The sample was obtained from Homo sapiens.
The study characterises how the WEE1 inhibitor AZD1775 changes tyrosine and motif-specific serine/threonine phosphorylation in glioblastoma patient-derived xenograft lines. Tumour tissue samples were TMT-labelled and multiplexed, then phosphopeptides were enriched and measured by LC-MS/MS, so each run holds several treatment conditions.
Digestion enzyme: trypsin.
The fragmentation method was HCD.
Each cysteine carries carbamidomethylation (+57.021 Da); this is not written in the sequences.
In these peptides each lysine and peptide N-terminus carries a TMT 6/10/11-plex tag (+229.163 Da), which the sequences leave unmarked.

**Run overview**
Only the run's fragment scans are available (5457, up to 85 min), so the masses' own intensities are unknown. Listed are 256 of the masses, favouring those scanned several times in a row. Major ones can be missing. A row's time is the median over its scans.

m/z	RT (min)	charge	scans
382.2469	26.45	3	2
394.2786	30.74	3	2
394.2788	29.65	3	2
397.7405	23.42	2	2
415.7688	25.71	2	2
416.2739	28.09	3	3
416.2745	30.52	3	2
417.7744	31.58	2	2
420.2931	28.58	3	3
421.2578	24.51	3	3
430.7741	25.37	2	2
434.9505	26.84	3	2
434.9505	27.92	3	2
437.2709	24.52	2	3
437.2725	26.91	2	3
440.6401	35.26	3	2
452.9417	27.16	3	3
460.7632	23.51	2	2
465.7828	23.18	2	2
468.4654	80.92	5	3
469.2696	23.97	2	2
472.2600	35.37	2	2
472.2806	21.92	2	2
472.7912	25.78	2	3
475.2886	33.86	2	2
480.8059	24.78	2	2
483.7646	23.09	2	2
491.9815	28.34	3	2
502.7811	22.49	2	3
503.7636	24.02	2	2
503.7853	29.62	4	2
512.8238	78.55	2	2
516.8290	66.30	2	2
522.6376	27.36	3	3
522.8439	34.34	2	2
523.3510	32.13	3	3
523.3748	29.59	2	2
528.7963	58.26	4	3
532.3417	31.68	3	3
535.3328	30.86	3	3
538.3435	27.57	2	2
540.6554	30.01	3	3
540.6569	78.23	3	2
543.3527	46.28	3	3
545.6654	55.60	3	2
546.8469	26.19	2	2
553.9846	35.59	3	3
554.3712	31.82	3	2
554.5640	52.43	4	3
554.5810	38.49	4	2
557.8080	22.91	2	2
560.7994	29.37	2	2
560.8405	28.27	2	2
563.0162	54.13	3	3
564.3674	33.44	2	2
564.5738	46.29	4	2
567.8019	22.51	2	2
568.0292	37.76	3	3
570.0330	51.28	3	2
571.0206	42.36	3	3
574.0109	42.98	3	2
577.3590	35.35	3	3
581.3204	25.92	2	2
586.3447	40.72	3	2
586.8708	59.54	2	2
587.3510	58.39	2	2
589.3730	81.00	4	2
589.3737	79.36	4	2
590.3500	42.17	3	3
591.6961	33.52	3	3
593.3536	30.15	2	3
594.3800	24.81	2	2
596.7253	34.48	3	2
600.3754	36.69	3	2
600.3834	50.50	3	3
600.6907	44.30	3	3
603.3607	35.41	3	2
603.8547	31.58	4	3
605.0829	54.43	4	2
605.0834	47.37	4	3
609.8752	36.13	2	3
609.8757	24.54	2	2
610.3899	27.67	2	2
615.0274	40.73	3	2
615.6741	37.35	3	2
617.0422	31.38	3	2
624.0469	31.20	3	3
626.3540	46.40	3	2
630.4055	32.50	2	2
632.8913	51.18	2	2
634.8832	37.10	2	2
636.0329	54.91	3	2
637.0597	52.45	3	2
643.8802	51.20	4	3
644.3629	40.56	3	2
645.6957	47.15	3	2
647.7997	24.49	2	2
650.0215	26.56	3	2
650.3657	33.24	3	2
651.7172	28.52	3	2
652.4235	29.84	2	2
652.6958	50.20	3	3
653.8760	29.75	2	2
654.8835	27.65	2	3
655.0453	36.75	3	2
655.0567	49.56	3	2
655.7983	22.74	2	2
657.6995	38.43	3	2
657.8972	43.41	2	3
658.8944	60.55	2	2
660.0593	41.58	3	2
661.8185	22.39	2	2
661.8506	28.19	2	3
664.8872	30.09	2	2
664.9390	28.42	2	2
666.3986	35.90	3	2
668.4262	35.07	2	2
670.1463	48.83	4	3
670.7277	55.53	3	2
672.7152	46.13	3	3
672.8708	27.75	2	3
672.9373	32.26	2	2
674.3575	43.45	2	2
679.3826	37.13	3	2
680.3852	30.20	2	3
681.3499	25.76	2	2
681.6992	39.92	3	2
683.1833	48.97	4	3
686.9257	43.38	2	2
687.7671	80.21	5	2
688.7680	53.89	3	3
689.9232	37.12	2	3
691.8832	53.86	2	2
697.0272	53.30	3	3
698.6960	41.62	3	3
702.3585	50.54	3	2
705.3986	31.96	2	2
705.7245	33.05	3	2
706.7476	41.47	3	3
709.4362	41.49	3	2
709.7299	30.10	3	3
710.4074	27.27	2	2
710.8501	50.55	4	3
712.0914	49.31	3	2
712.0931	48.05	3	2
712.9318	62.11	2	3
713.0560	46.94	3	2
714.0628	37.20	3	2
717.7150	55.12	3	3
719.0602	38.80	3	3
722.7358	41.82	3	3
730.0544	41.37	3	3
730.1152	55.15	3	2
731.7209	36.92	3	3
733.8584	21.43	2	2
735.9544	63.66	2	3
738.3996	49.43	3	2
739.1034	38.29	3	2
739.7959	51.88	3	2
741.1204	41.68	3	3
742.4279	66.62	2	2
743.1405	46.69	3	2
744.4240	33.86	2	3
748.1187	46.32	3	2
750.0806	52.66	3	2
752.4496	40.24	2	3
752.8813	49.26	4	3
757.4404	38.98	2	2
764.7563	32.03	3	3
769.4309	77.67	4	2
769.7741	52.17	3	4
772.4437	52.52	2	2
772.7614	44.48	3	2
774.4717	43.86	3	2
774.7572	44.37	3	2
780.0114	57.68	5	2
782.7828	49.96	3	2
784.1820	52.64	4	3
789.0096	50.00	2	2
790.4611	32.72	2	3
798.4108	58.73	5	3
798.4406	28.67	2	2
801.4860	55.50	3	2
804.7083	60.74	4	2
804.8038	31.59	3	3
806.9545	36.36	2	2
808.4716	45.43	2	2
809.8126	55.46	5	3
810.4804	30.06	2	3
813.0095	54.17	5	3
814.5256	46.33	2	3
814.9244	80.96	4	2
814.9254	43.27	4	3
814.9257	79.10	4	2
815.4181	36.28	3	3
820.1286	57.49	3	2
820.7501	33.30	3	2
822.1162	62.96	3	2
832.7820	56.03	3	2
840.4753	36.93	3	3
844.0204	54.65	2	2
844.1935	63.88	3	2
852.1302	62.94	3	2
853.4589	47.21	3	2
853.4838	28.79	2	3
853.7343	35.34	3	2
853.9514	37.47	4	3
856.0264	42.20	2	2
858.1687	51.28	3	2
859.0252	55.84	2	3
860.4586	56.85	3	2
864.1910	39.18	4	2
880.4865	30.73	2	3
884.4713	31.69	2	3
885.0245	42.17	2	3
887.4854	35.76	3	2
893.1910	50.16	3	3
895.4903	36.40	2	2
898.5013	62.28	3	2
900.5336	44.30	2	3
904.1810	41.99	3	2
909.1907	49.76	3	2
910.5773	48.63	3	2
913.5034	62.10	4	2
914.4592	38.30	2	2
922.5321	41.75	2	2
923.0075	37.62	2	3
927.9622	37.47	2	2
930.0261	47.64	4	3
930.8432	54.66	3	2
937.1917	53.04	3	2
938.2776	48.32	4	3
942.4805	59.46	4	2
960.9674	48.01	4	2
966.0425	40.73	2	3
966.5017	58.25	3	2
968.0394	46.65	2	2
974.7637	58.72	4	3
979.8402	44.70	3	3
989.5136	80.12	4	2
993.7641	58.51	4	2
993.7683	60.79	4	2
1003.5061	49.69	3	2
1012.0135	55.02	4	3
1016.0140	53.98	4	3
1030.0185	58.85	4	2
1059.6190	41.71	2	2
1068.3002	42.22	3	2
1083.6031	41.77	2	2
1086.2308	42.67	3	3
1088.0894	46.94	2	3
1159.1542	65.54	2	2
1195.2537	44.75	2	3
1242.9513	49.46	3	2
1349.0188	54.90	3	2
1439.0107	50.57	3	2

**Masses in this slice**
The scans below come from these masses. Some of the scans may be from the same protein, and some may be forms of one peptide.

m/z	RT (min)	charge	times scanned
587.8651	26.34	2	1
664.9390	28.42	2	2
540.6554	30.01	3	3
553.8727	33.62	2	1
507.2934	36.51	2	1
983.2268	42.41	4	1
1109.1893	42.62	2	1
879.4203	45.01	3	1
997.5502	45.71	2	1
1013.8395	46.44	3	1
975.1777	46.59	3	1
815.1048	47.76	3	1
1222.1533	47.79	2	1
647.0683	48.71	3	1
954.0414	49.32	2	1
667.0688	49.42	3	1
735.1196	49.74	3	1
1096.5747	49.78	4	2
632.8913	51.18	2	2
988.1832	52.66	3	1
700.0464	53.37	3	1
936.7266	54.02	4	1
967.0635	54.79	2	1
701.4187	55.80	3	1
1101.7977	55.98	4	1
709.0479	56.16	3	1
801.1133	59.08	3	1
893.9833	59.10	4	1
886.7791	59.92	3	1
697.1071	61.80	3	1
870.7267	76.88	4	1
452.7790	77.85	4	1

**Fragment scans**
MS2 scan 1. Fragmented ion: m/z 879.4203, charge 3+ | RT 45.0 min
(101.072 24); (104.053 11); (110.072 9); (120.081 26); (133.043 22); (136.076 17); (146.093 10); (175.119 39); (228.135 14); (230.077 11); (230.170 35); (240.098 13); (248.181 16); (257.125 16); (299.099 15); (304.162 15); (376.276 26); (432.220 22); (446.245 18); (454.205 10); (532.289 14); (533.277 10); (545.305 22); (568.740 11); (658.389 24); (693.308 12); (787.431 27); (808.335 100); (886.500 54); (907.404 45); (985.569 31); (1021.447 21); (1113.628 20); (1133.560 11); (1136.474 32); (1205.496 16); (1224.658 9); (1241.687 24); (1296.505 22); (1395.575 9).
Rank 1: TDSCDVNDCVQQVVELLQER (secure)
Peak labels: 101.072 Imm-Q | 133.043 Imm-C(cam) | 175.119 y1 | 228.135 internal VQ | 230.077 internal ND | 230.170 whole tag | 257.125 internal QQ | 304.162 y2 | 432.220 y3 | 446.245 b2 | 533.277 b3 | 545.305 y4 | 658.389 y5 | 693.308 b4 | 787.431 y6 | 808.335 b5 | 886.500 y7 | 907.404 b6 | 985.569 y8 | 1021.447 b7 | 1113.628 y9 | 1136.474 b8 | 1224.658 y10-NH3 | 1241.687 y10 | 1296.505 b9 | 1395.575 b10

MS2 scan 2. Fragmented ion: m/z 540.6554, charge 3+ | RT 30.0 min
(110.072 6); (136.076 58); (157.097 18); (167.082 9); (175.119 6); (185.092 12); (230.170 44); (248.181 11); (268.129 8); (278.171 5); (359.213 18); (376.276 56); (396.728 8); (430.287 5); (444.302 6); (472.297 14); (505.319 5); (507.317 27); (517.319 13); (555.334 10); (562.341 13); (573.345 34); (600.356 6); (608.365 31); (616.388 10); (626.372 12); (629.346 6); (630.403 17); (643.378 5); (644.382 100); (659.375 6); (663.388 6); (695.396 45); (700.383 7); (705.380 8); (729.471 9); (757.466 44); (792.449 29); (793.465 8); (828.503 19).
Rank 1: EITALAPSTMK (secure)
Peak labels: 157.097 internal PS-CO | 167.082 internal PS-H2O | 185.092 internal PS | 230.170 whole tag | 359.213 b1 | 376.276 y1 | 396.728 y5^2+ | 444.302 a2 | 472.297 b2 | 507.317 y2 | 555.334 b3-H2O | 573.345 b3 | 608.365 y3 | 616.388 a4 | 626.372 b4-H2O | 644.382 b4 | 695.396 y4 | 729.471 a5 | 757.466 b5 | 792.449 y5 | 828.503 b6

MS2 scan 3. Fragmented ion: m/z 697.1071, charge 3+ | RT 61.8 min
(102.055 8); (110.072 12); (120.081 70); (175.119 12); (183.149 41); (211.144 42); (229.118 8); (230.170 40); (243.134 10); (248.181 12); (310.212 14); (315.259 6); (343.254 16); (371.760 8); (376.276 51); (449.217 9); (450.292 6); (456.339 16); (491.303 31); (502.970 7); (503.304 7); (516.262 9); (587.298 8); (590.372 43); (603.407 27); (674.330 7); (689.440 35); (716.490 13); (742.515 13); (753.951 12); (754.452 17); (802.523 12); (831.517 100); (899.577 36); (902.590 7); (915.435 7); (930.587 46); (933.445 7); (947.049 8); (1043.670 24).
Rank 1: ILFLDVLFPLVVDK (secure)
Peak labels: 120.081 Imm-F | 183.149 internal PL-CO | 211.144 internal PL | 229.118 internal LD | 230.170 whole tag | 310.212 internal PLV | 315.259 a1 | 343.254 b1 | 376.276 y1 | 450.292 y6^2+ | 456.339 b2 | 491.303 y2 | 590.372 y3 | 603.407 b3 | 689.440 y4 | 716.490 b4 | 802.523 y5 | 831.517 b5 | 899.577 y6 | 902.590 a6 | 930.587 b6 | 1043.670 b7

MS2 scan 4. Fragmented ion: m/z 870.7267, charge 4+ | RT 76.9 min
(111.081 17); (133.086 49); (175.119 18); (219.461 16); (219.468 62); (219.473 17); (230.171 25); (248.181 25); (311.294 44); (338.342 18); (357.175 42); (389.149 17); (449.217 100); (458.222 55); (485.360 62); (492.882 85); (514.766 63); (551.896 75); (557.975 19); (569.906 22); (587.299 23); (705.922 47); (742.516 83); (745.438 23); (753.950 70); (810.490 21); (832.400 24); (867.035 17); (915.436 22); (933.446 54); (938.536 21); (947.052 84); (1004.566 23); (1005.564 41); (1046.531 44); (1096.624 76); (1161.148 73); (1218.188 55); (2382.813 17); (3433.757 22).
Rank 1: DGNASGTTLLEALDCILPPTRPTDKPLR (probable)
Peak labels: 175.119 y1 | 230.171 whole tag | 389.149 internal LDC | 587.299 b4 | 742.516 y4 | 745.438 y11-NH3^2+ | 753.950 y11^2+ | 810.490 y12^2+ | 832.400 b7 | 867.035 y13^2+ | 915.436 b8-H2O | 933.446 b8 | 938.536 y14-NH3^2+ | 947.052 y14^2+ | 1004.566 y15^2+ | 1046.531 b9 | 1096.624 y17^2+ | 1161.148 y18^2+

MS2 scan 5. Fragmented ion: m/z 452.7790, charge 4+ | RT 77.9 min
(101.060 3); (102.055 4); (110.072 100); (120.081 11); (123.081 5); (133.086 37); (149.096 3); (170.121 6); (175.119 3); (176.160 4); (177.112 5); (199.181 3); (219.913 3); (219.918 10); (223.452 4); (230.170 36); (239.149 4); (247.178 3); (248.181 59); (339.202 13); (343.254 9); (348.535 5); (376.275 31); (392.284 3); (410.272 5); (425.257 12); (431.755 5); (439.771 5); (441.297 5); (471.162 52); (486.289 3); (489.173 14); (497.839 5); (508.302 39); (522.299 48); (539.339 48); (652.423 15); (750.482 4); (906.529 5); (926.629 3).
Rank 1: ICLDLQALLYK (probable)
Peak labels: 230.170 whole tag | 343.254 b1 | 376.275 y1 | 539.339 y2 | 652.423 y3

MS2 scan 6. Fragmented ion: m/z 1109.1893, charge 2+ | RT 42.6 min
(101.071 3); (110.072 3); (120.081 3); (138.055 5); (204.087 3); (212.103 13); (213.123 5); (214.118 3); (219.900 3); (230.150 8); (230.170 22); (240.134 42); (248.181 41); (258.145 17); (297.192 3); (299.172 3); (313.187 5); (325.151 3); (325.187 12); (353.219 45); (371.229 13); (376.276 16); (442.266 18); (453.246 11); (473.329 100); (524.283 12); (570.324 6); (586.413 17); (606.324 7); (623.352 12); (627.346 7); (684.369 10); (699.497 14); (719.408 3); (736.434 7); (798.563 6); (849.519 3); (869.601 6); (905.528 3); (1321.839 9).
Rank 1: MDAPRLPVRPGVLLPK (probable)
Peak labels: 230.170 whole tag | 376.276 y1 | 473.329 y2 | 586.413 y3 | 699.497 y4 | 798.563 y5

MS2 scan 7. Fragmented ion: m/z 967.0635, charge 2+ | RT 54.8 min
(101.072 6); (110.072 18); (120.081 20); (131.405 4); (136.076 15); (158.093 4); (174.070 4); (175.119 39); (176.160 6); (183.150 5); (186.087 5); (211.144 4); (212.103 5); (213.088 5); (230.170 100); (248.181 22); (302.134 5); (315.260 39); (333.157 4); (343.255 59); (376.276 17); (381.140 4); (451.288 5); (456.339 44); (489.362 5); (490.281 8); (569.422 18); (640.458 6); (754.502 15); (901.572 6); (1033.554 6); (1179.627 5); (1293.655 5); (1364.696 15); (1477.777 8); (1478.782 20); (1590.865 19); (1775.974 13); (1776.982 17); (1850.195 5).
Rank 1: ILLANFLAQTEALMR (secure)
Peak labels: 101.072 Imm-Q | 120.081 Imm-F | 158.093 y1-NH3 | 175.119 y1 | 186.087 internal AN | 230.170 whole tag | 302.134 internal TEA | 315.260 a1 | 333.157 internal ANF | 343.255 b1 | 456.339 b2 | 490.281 y4 | 569.422 b3 | 640.458 b4 | 754.502 b5 | 901.572 b6 | 1179.627 y10 | 1293.655 y11 | 1364.696 y12 | 1477.777 y13 | 1590.865 y14

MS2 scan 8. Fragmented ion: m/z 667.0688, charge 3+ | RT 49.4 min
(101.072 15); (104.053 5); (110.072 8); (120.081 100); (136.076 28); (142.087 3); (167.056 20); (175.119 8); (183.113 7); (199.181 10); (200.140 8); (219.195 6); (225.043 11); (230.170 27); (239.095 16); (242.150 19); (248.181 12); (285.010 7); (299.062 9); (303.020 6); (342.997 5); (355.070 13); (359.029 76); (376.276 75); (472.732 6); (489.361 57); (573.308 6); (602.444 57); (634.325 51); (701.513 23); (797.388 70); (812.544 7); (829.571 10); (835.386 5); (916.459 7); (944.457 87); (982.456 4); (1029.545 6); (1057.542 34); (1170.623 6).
Rank 1: TTSDYFLLQVLLK (secure)
Peak labels: 101.072 Imm-Q | 120.081 Imm-F | 136.076 Imm-Y | 230.170 whole tag | 242.150 internal LQ | 376.276 y1 | 489.361 y2 | 602.444 y3 | 634.325 b4 | 701.513 y4 | 797.388 b5 | 812.544 y5-NH3 | 829.571 y5 | 916.459 a6 | 944.457 b6 | 1029.545 a7 | 1057.542 b7 | 1170.623 b8

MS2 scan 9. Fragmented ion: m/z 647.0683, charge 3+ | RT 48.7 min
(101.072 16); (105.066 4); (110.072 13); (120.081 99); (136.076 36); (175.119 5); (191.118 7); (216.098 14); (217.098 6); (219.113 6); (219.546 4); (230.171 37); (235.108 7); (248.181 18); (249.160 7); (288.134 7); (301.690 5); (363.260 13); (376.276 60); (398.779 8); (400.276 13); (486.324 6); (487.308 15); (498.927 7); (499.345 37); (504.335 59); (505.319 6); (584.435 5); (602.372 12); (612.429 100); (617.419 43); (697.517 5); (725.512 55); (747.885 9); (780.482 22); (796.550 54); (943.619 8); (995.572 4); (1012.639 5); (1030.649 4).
Rank 1: not identified

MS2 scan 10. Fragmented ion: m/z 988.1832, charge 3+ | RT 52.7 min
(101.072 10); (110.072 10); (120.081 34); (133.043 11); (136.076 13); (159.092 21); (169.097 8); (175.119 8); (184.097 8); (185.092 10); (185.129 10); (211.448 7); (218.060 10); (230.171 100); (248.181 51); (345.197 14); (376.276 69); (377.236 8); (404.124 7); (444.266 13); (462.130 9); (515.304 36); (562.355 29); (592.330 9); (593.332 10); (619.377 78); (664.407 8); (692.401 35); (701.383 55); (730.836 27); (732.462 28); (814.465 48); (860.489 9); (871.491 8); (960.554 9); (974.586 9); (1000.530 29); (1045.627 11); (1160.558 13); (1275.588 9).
Rank 1: DVAWLGECDQGCLALAELLGWK (secure)
Peak labels: 101.072 Imm-Q | 133.043 Imm-C(cam) | 159.092 Imm-W | 185.129 internal LA | 218.060 internal GC | 230.171 whole tag | 345.197 b1 | 376.276 y1 | 404.124 internal CDQ | 444.266 b2 | 462.130 internal GECD | 515.304 b3 | 562.355 y2 | 619.377 y3 | 701.383 b4 | 732.462 y4 | 814.465 b5 | 871.491 b6 | 974.586 y6 | 1000.530 b7 | 1045.627 y7 | 1160.558 b8 | 1275.588 b9

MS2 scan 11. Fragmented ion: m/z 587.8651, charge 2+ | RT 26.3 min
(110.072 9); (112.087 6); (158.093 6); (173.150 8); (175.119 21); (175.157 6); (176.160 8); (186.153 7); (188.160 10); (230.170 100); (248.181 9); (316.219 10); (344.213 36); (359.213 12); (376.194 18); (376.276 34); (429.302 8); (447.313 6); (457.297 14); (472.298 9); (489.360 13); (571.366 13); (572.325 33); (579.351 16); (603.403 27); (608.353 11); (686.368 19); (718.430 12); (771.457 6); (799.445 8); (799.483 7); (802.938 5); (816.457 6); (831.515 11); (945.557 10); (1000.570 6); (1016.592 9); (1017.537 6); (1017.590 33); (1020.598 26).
Rank 1: NLGDGLK (uncertain); or NLDGGLK (outside chance)
Peak labels for the first candidate: 230.170 whole tag | 316.219 a1 | 344.213 b1 | 376.276 y1 | 429.302 a2 | 457.297 b2 | 489.360 y2 | 579.351 precursor-NH3^2+ | 686.368 b5 | 718.430 y5 | 771.457 a6 | 799.445 b6 | 831.515 y6

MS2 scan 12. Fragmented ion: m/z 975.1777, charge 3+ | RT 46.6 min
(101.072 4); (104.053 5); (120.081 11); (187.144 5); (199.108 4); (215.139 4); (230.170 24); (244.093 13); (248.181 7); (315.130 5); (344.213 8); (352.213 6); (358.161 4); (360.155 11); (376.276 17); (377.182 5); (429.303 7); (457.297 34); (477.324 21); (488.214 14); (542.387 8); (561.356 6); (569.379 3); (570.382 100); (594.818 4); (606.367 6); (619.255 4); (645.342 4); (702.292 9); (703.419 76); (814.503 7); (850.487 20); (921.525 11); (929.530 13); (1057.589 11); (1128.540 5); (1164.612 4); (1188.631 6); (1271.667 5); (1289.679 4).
Rank 1: NLIPFDQMTIEDLNEAFPETK (secure)
Peak labels: 101.072 Imm-Q | 104.053 Imm-M | 120.081 Imm-F | 187.144 internal TI-CO | 215.139 internal TI | 230.170 whole tag | 244.093 internal DQ | 315.130 internal NEA | 344.213 b1 | 352.213 y4^2+ | 358.161 internal IED | 360.155 internal PFD | 376.276 y1 | 429.303 a2 | 457.297 b2 | 477.324 y2 | 488.214 internal PFDQ | 542.387 a3 | 570.382 b3 | 606.367 y3 | 619.255 internal PFDQM | 703.419 y4 | 814.503 b5 | 850.487 y5 | 921.525 y6 | 929.530 b6 | 1057.589 b7 | 1164.612 y8 | 1188.631 b8 | 1271.667 b9-H2O | 1289.679 b9

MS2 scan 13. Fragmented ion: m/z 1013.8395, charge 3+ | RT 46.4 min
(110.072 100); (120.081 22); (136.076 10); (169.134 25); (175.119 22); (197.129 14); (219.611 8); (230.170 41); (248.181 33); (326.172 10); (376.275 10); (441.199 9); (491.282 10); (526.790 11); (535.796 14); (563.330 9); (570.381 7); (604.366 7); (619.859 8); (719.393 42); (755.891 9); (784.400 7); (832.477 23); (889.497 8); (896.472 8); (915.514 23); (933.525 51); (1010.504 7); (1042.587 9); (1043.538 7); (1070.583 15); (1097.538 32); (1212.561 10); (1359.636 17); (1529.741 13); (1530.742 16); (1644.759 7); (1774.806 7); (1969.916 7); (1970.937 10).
Rank 1: FNLDLTHPVEDGIFDSGNFEQFLR (secure)
Peak labels: 110.072 Imm-H | 120.081 Imm-F | 169.134 internal PV-CO | 175.119 y1 | 197.129 internal PV | 230.170 whole tag | 326.172 internal PVE | 441.199 internal PVED | 491.282 b2 | 526.790 b7-H2O^2+ | 535.796 b7^2+ | 563.330 y4 | 604.366 b3 | 719.393 b4 | 755.891 b11^2+ | 784.400 b12^2+ | 832.477 b5 | 915.514 b6-H2O | 933.525 b6 | 1010.504 y8 | 1042.587 a7 | 1070.583 b7 | 1097.538 y9 | 1212.561 y10 | 1359.636 y11 | 1529.741 y13 | 1530.742 y13 isotope | 1644.759 y14 | 1969.916 y17

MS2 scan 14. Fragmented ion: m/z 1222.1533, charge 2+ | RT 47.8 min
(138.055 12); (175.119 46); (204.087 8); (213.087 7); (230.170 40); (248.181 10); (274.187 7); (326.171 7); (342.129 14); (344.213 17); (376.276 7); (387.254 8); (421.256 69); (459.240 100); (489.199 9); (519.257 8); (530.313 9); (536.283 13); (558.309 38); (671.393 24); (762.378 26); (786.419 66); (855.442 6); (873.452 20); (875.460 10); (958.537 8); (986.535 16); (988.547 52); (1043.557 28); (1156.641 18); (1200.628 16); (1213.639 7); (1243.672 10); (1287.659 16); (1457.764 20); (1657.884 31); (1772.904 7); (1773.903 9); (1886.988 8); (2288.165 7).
Rank 1: NDVLDSLGISPDLLPEDFVR (secure)
Peak labels: 175.119 y1 | 213.087 internal PD | 230.170 whole tag | 274.187 y2 | 326.171 internal PDL | 342.129 internal PED | 344.213 b1 | 421.256 y3 | 459.240 b2 | 489.199 internal PEDF | 519.257 y4-NH3 | 530.313 a3 | 536.283 y4 | 558.309 b3 | 671.393 b4 | 762.378 y6 | 786.419 b5 | 855.442 b6-H2O | 873.452 b6 | 875.460 y7 | 958.537 a7 | 986.535 b7 | 988.547 y8 | 1043.557 b8 | 1156.641 b9 | 1200.628 y10 | 1213.639 precursor-NH3^2+ | 1243.672 b10 | 1287.659 y11 | 1457.764 y13 | 1657.884 y15 | 1772.904 y16 | 1773.903 y16 isotope

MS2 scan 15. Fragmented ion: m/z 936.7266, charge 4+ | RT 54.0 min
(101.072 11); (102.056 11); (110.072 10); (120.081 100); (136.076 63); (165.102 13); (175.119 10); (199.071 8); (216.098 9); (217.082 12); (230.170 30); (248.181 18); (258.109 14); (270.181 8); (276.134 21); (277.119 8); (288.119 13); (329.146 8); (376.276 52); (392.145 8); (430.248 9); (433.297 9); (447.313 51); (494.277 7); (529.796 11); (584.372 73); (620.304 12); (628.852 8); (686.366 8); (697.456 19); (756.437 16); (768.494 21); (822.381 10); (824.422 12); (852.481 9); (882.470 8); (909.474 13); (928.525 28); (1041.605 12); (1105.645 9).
Rank 1: NLTFFINDEQQGPIAFDN(deam)VEGLFFPAVSLNR at M+1 (outside chance); or NLTFFIN(deam)DEQQGPIAFDNVEGLFFPAVSLNR at M+1 (outside chance); or AMRLPVLENSASAGDTSHPHHM(ox)VSVVPSRYPR (outside chance); or NLTFFINDEQQGPIAFDNVEGLFFPAVSLNR at M+2 (outside chance)
Peak labels for the first candidate: 101.072 Imm-Q | 102.056 Imm-E | 120.081 Imm-F | 175.119 y1 | 230.170 whole tag | 756.437 y7 | 852.481 b5

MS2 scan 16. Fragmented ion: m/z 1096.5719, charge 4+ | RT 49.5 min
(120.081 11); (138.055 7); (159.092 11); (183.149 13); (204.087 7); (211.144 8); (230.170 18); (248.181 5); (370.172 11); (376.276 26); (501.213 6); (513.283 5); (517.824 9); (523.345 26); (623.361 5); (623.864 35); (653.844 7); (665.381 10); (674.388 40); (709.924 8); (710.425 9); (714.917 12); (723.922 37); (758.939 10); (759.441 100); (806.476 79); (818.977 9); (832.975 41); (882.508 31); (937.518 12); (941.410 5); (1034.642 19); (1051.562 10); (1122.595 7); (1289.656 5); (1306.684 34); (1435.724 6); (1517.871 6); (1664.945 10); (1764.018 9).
Rank 1: KIGYNPDTVAFVPISGWNGDNMLEPSANMPWFK (probable)
Peak labels: 120.081 Imm-F | 159.092 Imm-W | 183.149 internal PI-CO | 211.144 internal PI | 230.170 whole tag | 370.172 internal PSAN | 376.276 y1 | 501.213 internal PSANM | 517.824 b5^2+ | 523.345 y2 | 623.864 b7^2+ | 653.844 y9^2+ | 665.381 b8-H2O^2+ | 674.388 b8^2+ | 714.917 b9-H2O^2+ | 723.922 b9^2+ | 759.441 b10^2+ | 806.476 y4 | 832.975 b11^2+ | 882.508 b12^2+ | 937.518 y5 | 1034.642 b5 | 1051.562 y6 | 1122.595 y7 | 1289.656 y9-NH3 | 1306.684 y9 | 1435.724 y10 | 1517.871 b10 | 1664.945 b11 | 1764.018 b12

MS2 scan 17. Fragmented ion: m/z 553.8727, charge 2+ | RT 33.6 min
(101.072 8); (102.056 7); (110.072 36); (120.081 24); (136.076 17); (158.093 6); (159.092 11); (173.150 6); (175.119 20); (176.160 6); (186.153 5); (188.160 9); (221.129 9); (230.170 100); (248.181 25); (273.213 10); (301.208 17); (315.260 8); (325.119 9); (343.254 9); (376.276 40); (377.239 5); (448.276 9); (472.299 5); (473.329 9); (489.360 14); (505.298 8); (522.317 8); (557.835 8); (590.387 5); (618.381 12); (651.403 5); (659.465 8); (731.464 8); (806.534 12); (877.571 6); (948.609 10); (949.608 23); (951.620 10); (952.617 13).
Rank 1: unidentified

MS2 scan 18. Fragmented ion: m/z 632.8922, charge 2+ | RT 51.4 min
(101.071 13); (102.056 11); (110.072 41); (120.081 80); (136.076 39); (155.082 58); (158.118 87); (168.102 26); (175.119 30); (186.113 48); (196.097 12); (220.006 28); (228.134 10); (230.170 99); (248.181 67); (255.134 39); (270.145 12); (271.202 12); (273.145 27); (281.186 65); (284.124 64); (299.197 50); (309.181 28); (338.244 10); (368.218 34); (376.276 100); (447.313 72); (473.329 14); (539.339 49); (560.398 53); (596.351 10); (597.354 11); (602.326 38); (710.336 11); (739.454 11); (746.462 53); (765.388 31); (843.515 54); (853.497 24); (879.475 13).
Rank 1: unknown

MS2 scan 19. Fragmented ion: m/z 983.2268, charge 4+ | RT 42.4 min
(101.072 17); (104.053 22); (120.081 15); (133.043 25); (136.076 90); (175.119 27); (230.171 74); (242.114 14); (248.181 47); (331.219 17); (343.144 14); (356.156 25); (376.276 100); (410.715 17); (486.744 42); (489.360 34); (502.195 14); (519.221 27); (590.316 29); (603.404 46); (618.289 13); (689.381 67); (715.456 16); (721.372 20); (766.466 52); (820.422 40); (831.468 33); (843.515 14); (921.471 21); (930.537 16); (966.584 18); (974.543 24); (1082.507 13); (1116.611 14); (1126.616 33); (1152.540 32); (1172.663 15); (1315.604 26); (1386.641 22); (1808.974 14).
Rank 1: SSWVMTCAYAPSGNYVACGGLDNICSIYNLK (probable)
Peak labels: 104.053 Imm-M | 133.043 Imm-C(cam) | 136.076 Imm-Y | 230.171 whole tag | 242.114 internal PSG | 356.156 internal PSGN | 376.276 y1 | 489.360 y2 | 519.221 internal PSGNY | 590.316 b3 | 603.404 y3 | 618.289 internal PSGNYV | 689.381 b4 | 766.466 y4 | 820.422 b5 | 921.471 b6 | 966.584 y6 | 1126.616 y7 | 1152.540 b8 | 1315.604 b9 | 1386.641 b10

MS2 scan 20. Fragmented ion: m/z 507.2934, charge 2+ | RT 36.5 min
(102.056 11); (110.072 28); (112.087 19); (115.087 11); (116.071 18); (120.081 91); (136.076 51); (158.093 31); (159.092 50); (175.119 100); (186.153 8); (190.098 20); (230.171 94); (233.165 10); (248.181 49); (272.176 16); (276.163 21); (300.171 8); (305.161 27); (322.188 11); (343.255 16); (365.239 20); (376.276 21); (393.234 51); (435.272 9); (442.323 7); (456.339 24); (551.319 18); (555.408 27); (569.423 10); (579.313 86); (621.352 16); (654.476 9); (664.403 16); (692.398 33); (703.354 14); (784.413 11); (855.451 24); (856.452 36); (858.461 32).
Rank 1: unidentified

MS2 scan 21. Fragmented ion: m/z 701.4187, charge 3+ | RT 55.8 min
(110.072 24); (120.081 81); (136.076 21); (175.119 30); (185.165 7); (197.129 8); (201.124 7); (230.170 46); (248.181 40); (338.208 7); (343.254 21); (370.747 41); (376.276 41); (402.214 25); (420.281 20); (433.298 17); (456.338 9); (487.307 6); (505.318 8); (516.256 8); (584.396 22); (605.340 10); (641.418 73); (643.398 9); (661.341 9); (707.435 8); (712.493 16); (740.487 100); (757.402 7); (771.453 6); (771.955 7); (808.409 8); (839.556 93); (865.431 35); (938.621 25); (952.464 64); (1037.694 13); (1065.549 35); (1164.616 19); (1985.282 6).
Rank 1: ILQGVVVVLSGFQNPFR (secure)
Peak labels: 120.081 Imm-F | 175.119 y1 | 201.124 internal LS | 230.170 whole tag | 343.254 b1 | 402.214 y3-NH3 | 456.338 b2 | 516.256 y4-NH3 | 584.396 b3 | 641.418 b4 | 661.341 y5 | 712.493 a5 | 740.487 b5 | 808.409 y6 | 839.556 b6 | 865.431 y7 | 938.621 b7 | 952.464 y8 | 1037.694 b8 | 1065.549 y9 | 1164.616 y10

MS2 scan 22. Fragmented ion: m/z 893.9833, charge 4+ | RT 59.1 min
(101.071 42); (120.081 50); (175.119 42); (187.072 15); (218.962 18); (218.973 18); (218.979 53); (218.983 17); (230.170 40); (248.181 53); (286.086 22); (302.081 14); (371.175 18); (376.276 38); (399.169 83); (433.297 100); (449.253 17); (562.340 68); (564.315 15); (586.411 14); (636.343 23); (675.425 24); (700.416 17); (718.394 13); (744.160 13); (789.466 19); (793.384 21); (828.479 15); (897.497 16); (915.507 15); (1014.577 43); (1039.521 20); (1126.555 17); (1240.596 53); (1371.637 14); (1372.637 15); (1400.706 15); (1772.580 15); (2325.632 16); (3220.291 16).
Rank 1: AIAQSQSVQESLESLLQSIGEVEQNLEGK (probable)
Peak labels: 101.071 Imm-Q | 230.170 whole tag | 376.276 y1 | 433.297 y2 | 562.340 y3 | 564.315 y8-H2O^2+ | 675.425 y4 | 700.416 b5 | 789.466 y5 | 828.479 b6 | 897.497 b7-H2O | 915.507 b7 | 1014.577 b8

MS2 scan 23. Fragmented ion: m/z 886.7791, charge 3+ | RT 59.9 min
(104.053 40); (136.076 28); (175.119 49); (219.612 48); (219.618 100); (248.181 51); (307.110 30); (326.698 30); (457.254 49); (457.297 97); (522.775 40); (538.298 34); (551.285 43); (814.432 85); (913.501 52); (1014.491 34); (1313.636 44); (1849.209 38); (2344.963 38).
Rank 1: AGVPMEVMGLMLGEFVDDYTVR (probable)
Peak labels: 104.053 Imm-M | 136.076 Imm-Y | 175.119 y1 | 457.297 b3 | 538.298 y4 | 814.432 b6 | 913.501 b7 | 1014.491 y8 | 1313.636 y11

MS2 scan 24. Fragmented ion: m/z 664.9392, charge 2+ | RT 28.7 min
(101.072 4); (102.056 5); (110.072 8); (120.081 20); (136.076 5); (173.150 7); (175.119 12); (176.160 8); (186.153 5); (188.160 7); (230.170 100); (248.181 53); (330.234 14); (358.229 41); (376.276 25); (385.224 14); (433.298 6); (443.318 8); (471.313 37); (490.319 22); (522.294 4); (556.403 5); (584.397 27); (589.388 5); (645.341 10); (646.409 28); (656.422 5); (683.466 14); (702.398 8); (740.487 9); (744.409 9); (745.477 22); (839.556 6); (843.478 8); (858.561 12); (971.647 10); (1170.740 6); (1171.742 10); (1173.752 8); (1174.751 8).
Rank 1: QLIVGVNK (secure)
Peak labels: 101.072 Imm-Q | 230.170 whole tag | 330.234 a1 | 358.229 b1 | 376.276 y1 | 443.318 a2 | 471.313 b2 | 490.319 y2 | 556.403 a3 | 584.397 b3 | 589.388 y3 | 646.409 y4 | 656.422 precursor-NH3^2+ | 683.466 b4 | 740.487 b5 | 745.477 y5 | 839.556 b6 | 858.561 y6 | 971.647 y7

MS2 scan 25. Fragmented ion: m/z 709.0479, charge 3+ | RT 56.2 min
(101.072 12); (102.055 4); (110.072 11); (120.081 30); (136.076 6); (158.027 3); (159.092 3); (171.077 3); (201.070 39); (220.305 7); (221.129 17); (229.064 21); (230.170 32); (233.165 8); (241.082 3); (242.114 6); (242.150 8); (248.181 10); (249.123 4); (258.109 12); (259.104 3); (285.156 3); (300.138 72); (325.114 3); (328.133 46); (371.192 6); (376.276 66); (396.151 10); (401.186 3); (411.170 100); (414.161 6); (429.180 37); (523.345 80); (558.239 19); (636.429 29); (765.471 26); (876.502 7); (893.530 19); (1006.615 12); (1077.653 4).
Rank 1: no reliable match

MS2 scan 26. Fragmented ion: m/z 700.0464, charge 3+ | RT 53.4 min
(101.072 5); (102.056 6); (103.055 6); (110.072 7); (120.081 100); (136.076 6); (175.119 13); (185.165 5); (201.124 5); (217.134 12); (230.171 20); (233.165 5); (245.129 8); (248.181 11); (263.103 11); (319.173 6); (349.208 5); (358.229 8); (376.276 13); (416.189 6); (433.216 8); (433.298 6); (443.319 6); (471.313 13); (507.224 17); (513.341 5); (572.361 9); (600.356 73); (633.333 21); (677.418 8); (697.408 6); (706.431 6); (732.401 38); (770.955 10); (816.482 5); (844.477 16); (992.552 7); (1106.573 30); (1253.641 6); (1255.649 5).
Rank 1: AGLEPFFDFIVSINGSR (secure)
Peak labels: 102.056 Imm-E | 120.081 Imm-F | 175.119 y1 | 201.124 internal SI | 217.134 internal PF-CO | 230.171 whole tag | 245.129 internal PF | 263.103 internal FD | 319.173 y3 | 358.229 b2 | 416.189 y4-NH3 | 433.216 y4 | 443.319 a3 | 471.313 b3 | 507.224 internal PFFD | 572.361 a4 | 600.356 b4 | 633.333 y6 | 697.408 b5 | 732.401 y7 | 816.482 a6 | 844.477 b6 | 992.552 y9 | 1106.573 b8 | 1253.641 b9

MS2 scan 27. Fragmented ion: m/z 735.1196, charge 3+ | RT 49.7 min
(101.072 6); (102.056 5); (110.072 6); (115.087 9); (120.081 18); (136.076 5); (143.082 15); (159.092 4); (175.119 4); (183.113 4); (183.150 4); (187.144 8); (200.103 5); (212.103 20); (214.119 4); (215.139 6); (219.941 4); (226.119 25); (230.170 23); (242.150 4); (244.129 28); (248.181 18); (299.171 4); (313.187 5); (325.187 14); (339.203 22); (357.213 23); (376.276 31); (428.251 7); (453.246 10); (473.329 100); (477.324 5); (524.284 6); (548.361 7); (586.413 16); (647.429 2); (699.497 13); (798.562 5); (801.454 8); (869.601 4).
Rank 1: unknown

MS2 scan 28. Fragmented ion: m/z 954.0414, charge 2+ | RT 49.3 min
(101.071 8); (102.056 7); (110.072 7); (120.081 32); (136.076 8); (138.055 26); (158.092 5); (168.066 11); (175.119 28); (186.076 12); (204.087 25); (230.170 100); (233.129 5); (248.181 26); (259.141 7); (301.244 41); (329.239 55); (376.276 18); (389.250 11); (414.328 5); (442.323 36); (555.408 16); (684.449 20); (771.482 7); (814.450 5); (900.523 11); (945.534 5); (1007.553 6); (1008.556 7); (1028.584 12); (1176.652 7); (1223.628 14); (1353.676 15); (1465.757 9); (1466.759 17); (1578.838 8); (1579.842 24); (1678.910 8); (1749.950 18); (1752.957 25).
Rank 1: VLLESEQFLTELTR (secure)
Peak labels: 101.071 Imm-Q | 102.056 Imm-E | 120.081 Imm-F | 158.092 y1-NH3 | 175.119 y1 | 230.170 whole tag | 259.141 y2-NH3 | 301.244 a1 | 329.239 b1 | 389.250 y3 | 414.328 a2 | 442.323 b2 | 555.408 b3 | 684.449 b4 | 771.482 b5 | 900.523 b6 | 945.534 precursor-NH3^2+ | 1007.553 y8 | 1008.556 y8 isotope | 1028.584 b7 | 1223.628 y10 | 1465.757 y12 | 1578.838 y13

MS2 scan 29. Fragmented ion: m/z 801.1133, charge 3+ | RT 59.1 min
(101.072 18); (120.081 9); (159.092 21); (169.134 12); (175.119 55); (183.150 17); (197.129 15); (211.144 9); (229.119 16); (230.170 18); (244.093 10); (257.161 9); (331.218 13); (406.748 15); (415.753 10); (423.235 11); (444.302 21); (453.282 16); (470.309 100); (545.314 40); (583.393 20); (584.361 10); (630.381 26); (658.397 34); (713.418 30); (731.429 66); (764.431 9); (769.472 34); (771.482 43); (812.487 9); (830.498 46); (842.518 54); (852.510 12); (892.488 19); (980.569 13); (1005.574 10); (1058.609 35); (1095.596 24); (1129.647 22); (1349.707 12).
Rank 1: TLWTVLDAIDQM(ox)WLPVVR (secure)
Peak labels: 101.072 Imm-Q | 159.092 Imm-W | 169.134 internal PV-CO | 175.119 y1 | 183.150 internal LP-CO | 197.129 internal PV | 211.144 internal LP | 229.119 internal LD | 230.170 whole tag | 244.093 internal DQ | 257.161 y2-NH3 | 331.218 b1 | 444.302 b2 | 453.282 y4-NH3 | 470.309 y4 | 583.393 y5 | 630.381 b3 | 713.418 b4-H2O | 731.429 b4 | 769.472 y6 | 812.487 b5-H2O | 830.498 b5 | 852.510 y7-CH4SO | 980.569 y8-CH4SO | 1058.609 b7 | 1095.596 y9-CH4SO | 1129.647 b8

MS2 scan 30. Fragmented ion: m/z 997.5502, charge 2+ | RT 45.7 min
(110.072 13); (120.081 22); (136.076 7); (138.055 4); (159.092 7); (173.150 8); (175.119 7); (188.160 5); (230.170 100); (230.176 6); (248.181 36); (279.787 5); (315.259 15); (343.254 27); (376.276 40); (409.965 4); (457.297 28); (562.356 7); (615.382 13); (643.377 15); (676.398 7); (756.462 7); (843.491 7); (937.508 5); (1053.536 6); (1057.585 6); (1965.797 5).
Rank 1: LNWLSVDFNNWK (secure)
Peak labels: 120.081 Imm-F | 159.092 Imm-W | 230.170 whole tag | 315.259 a1 | 343.254 b1 | 376.276 y1 | 457.297 b2 | 562.356 y2 | 615.382 a3 | 643.377 b3 | 676.398 y3 | 756.462 b4 | 843.491 b5 | 937.508 y5 | 1057.585 b7

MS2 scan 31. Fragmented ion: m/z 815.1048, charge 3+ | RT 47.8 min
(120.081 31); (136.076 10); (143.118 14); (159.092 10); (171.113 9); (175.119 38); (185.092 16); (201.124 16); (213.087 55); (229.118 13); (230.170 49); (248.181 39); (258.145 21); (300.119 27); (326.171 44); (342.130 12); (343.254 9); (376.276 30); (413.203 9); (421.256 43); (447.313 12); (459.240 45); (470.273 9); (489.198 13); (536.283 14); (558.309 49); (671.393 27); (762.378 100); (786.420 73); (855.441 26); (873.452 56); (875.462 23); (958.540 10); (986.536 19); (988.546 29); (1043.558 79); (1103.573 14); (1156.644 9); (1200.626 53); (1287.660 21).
The same neutral mass as scan 14, at another charge and at about the same time. The peaks in common include that scan's y1, y3, y4, y6, y7, y8, y10 and y11.
Rank 1: NDVLDSLGISPDLLPEDFVR (secure)
Peak labels: 120.081 Imm-F | 143.118 internal LG-CO | 171.113 internal LG | 175.119 y1 | 185.092 internal SP | 201.124 internal SL | 213.087 internal PD | 229.118 internal LD | 230.170 whole tag | 258.145 internal SLG | 300.119 internal SPD | 326.171 internal PDL | 342.130 internal PED | 413.203 internal ISPD | 421.256 y3 | 459.240 b2 | 489.198 internal PEDF | 536.283 y4 | 558.309 b3 | 671.393 b4 | 762.378 y6 | 786.420 b5 | 855.441 b6-H2O | 873.452 b6 | 875.462 y7 | 958.540 a7 | 986.536 b7 | 988.546 y8 | 1043.558 b8 | 1103.573 y9 | 1156.644 b9 | 1200.626 y10 | 1287.660 y11

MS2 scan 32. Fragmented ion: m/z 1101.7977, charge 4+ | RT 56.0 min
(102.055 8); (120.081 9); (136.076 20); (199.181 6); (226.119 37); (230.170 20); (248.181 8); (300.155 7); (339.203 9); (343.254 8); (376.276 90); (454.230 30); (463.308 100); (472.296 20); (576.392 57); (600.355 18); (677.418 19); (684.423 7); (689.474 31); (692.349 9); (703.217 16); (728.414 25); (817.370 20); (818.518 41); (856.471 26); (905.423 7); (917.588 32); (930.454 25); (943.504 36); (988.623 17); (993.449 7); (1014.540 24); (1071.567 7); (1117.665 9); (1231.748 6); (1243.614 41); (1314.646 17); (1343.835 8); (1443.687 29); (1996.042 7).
Rank 1: LEQQQSAGGDAEGGGDDGDEVPQIDAYELLEAVEILSK (secure)
Peak labels: 102.055 Imm-E | 136.076 Imm-Y | 226.119 internal PQ | 230.170 whole tag | 300.155 internal IDA | 339.203 internal PQI | 343.254 b1 | 376.276 y1 | 454.230 internal EVPQ | 463.308 y2 | 472.296 b2 | 576.392 y3 | 600.355 b3 | 689.474 y4 | 728.414 b4 | 818.518 y5 | 856.471 b5 | 917.588 y6 | 943.504 b6 | 988.623 y7 | 1014.540 b7 | 1071.567 b8 | 1117.665 y8 | 1243.614 b10 | 1314.646 b11 | 1343.835 y10 | 1443.687 b12

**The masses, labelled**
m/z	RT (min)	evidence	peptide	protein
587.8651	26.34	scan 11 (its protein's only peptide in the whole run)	NLGDGLK (only a guess)	CCDC66, if the peptide is right (rests on one peptide)
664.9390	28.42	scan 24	QLIVGVNK	EEF1A1 (or a close relative)
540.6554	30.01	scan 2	EITALAPSTMK	ACTG1 (or a close relative)
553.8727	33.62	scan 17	not assigned	-
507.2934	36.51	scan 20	not assigned	-
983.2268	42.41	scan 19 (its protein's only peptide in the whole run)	SSWVMTCAYAPSGNYVACGGLDNICSIYNLK	GNB4 (or a close relative) (rests on one peptide)
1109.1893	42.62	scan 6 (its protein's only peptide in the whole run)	MDAPRLPVRPGVLLPK	CYYR1 (rests on one peptide)
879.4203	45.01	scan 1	TDSCDVNDCVQQVVELLQER	PAPSS1
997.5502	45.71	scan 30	LNWLSVDFNNWK	PTGES3
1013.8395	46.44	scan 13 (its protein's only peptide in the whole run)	FNLDLTHPVEDGIFDSGNFEQFLR	RPL22L1 (rests on one peptide)
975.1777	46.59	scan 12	NLIPFDQMTIEDLNEAFPETK	ATP5PD
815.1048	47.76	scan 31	NDVLDSLGISPDLLPEDFVR	SAE1
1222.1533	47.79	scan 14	NDVLDSLGISPDLLPEDFVR	SAE1
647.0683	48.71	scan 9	not assigned	-
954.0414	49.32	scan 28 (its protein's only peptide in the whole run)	VLLESEQFLTELTR	SRP14 (rests on one peptide)
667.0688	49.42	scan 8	TTSDYFLLQVLLK	SAE1
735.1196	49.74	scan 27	not assigned	-
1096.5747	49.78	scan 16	KIGYNPDTVAFVPISGWNGDNMLEPSANMPWFK	EEF1A1 (or a close relative)
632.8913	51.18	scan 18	not assigned	-
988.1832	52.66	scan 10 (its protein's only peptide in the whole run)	DVAWLGECDQGCLALAELLGWK	SIRT2 (rests on one peptide)
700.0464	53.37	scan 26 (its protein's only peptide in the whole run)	AGLEPFFDFIVSINGSR	GORASP2 (rests on one peptide)
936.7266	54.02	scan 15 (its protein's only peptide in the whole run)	NLTFFINDEQQGPIAFDN(deam)VEGLFFPAVSLNR at M+1 (only a guess)	TRIM9, if the peptide is right (rests on one peptide)
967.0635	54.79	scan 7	ILLANFLAQTEALMR	GPI
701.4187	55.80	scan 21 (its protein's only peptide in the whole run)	ILQGVVVVLSGFQNPFR	XRCC1 (rests on one peptide)
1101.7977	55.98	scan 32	LEQQQSAGGDAEGGGDDGDEVPQIDAYELLEAVEILSK	CKAP5
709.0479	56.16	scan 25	not assigned	-
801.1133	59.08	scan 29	TLWTVLDAIDQM(ox)WLPVVR	PGAM1 (or a close relative)
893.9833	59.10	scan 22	AIAQSQSVQESLESLLQSIGEVEQNLEGK	MACF1
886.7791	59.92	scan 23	AGVPMEVMGLMLGEFVDDYTVR	PSMD14
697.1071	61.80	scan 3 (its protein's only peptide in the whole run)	ILFLDVLFPLVVDK	UGGT1 (rests on one peptide)
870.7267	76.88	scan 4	DGNASGTTLLEALDCILPPTRPTDKPLR	EEF1A1 (or a close relative)
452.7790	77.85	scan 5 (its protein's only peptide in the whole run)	ICLDLQALLYK	PF4V1 (rests on one peptide)

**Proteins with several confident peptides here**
- Scans 4, 16 and 24: 3 peptides of Elongation factor 1-alpha 1 (EEF1A1, P68104). These scans cover residues 147-154, 180-212 and 220-247 of its 462 residues. Each could also come from a close relative.
- Scans 8, 14 and 31: 2 peptides of SUMO-activating enzyme subunit 1 (SAE1, Q9UBE0). These scans cover residues 236-248 and 274-293 of its 346 residues.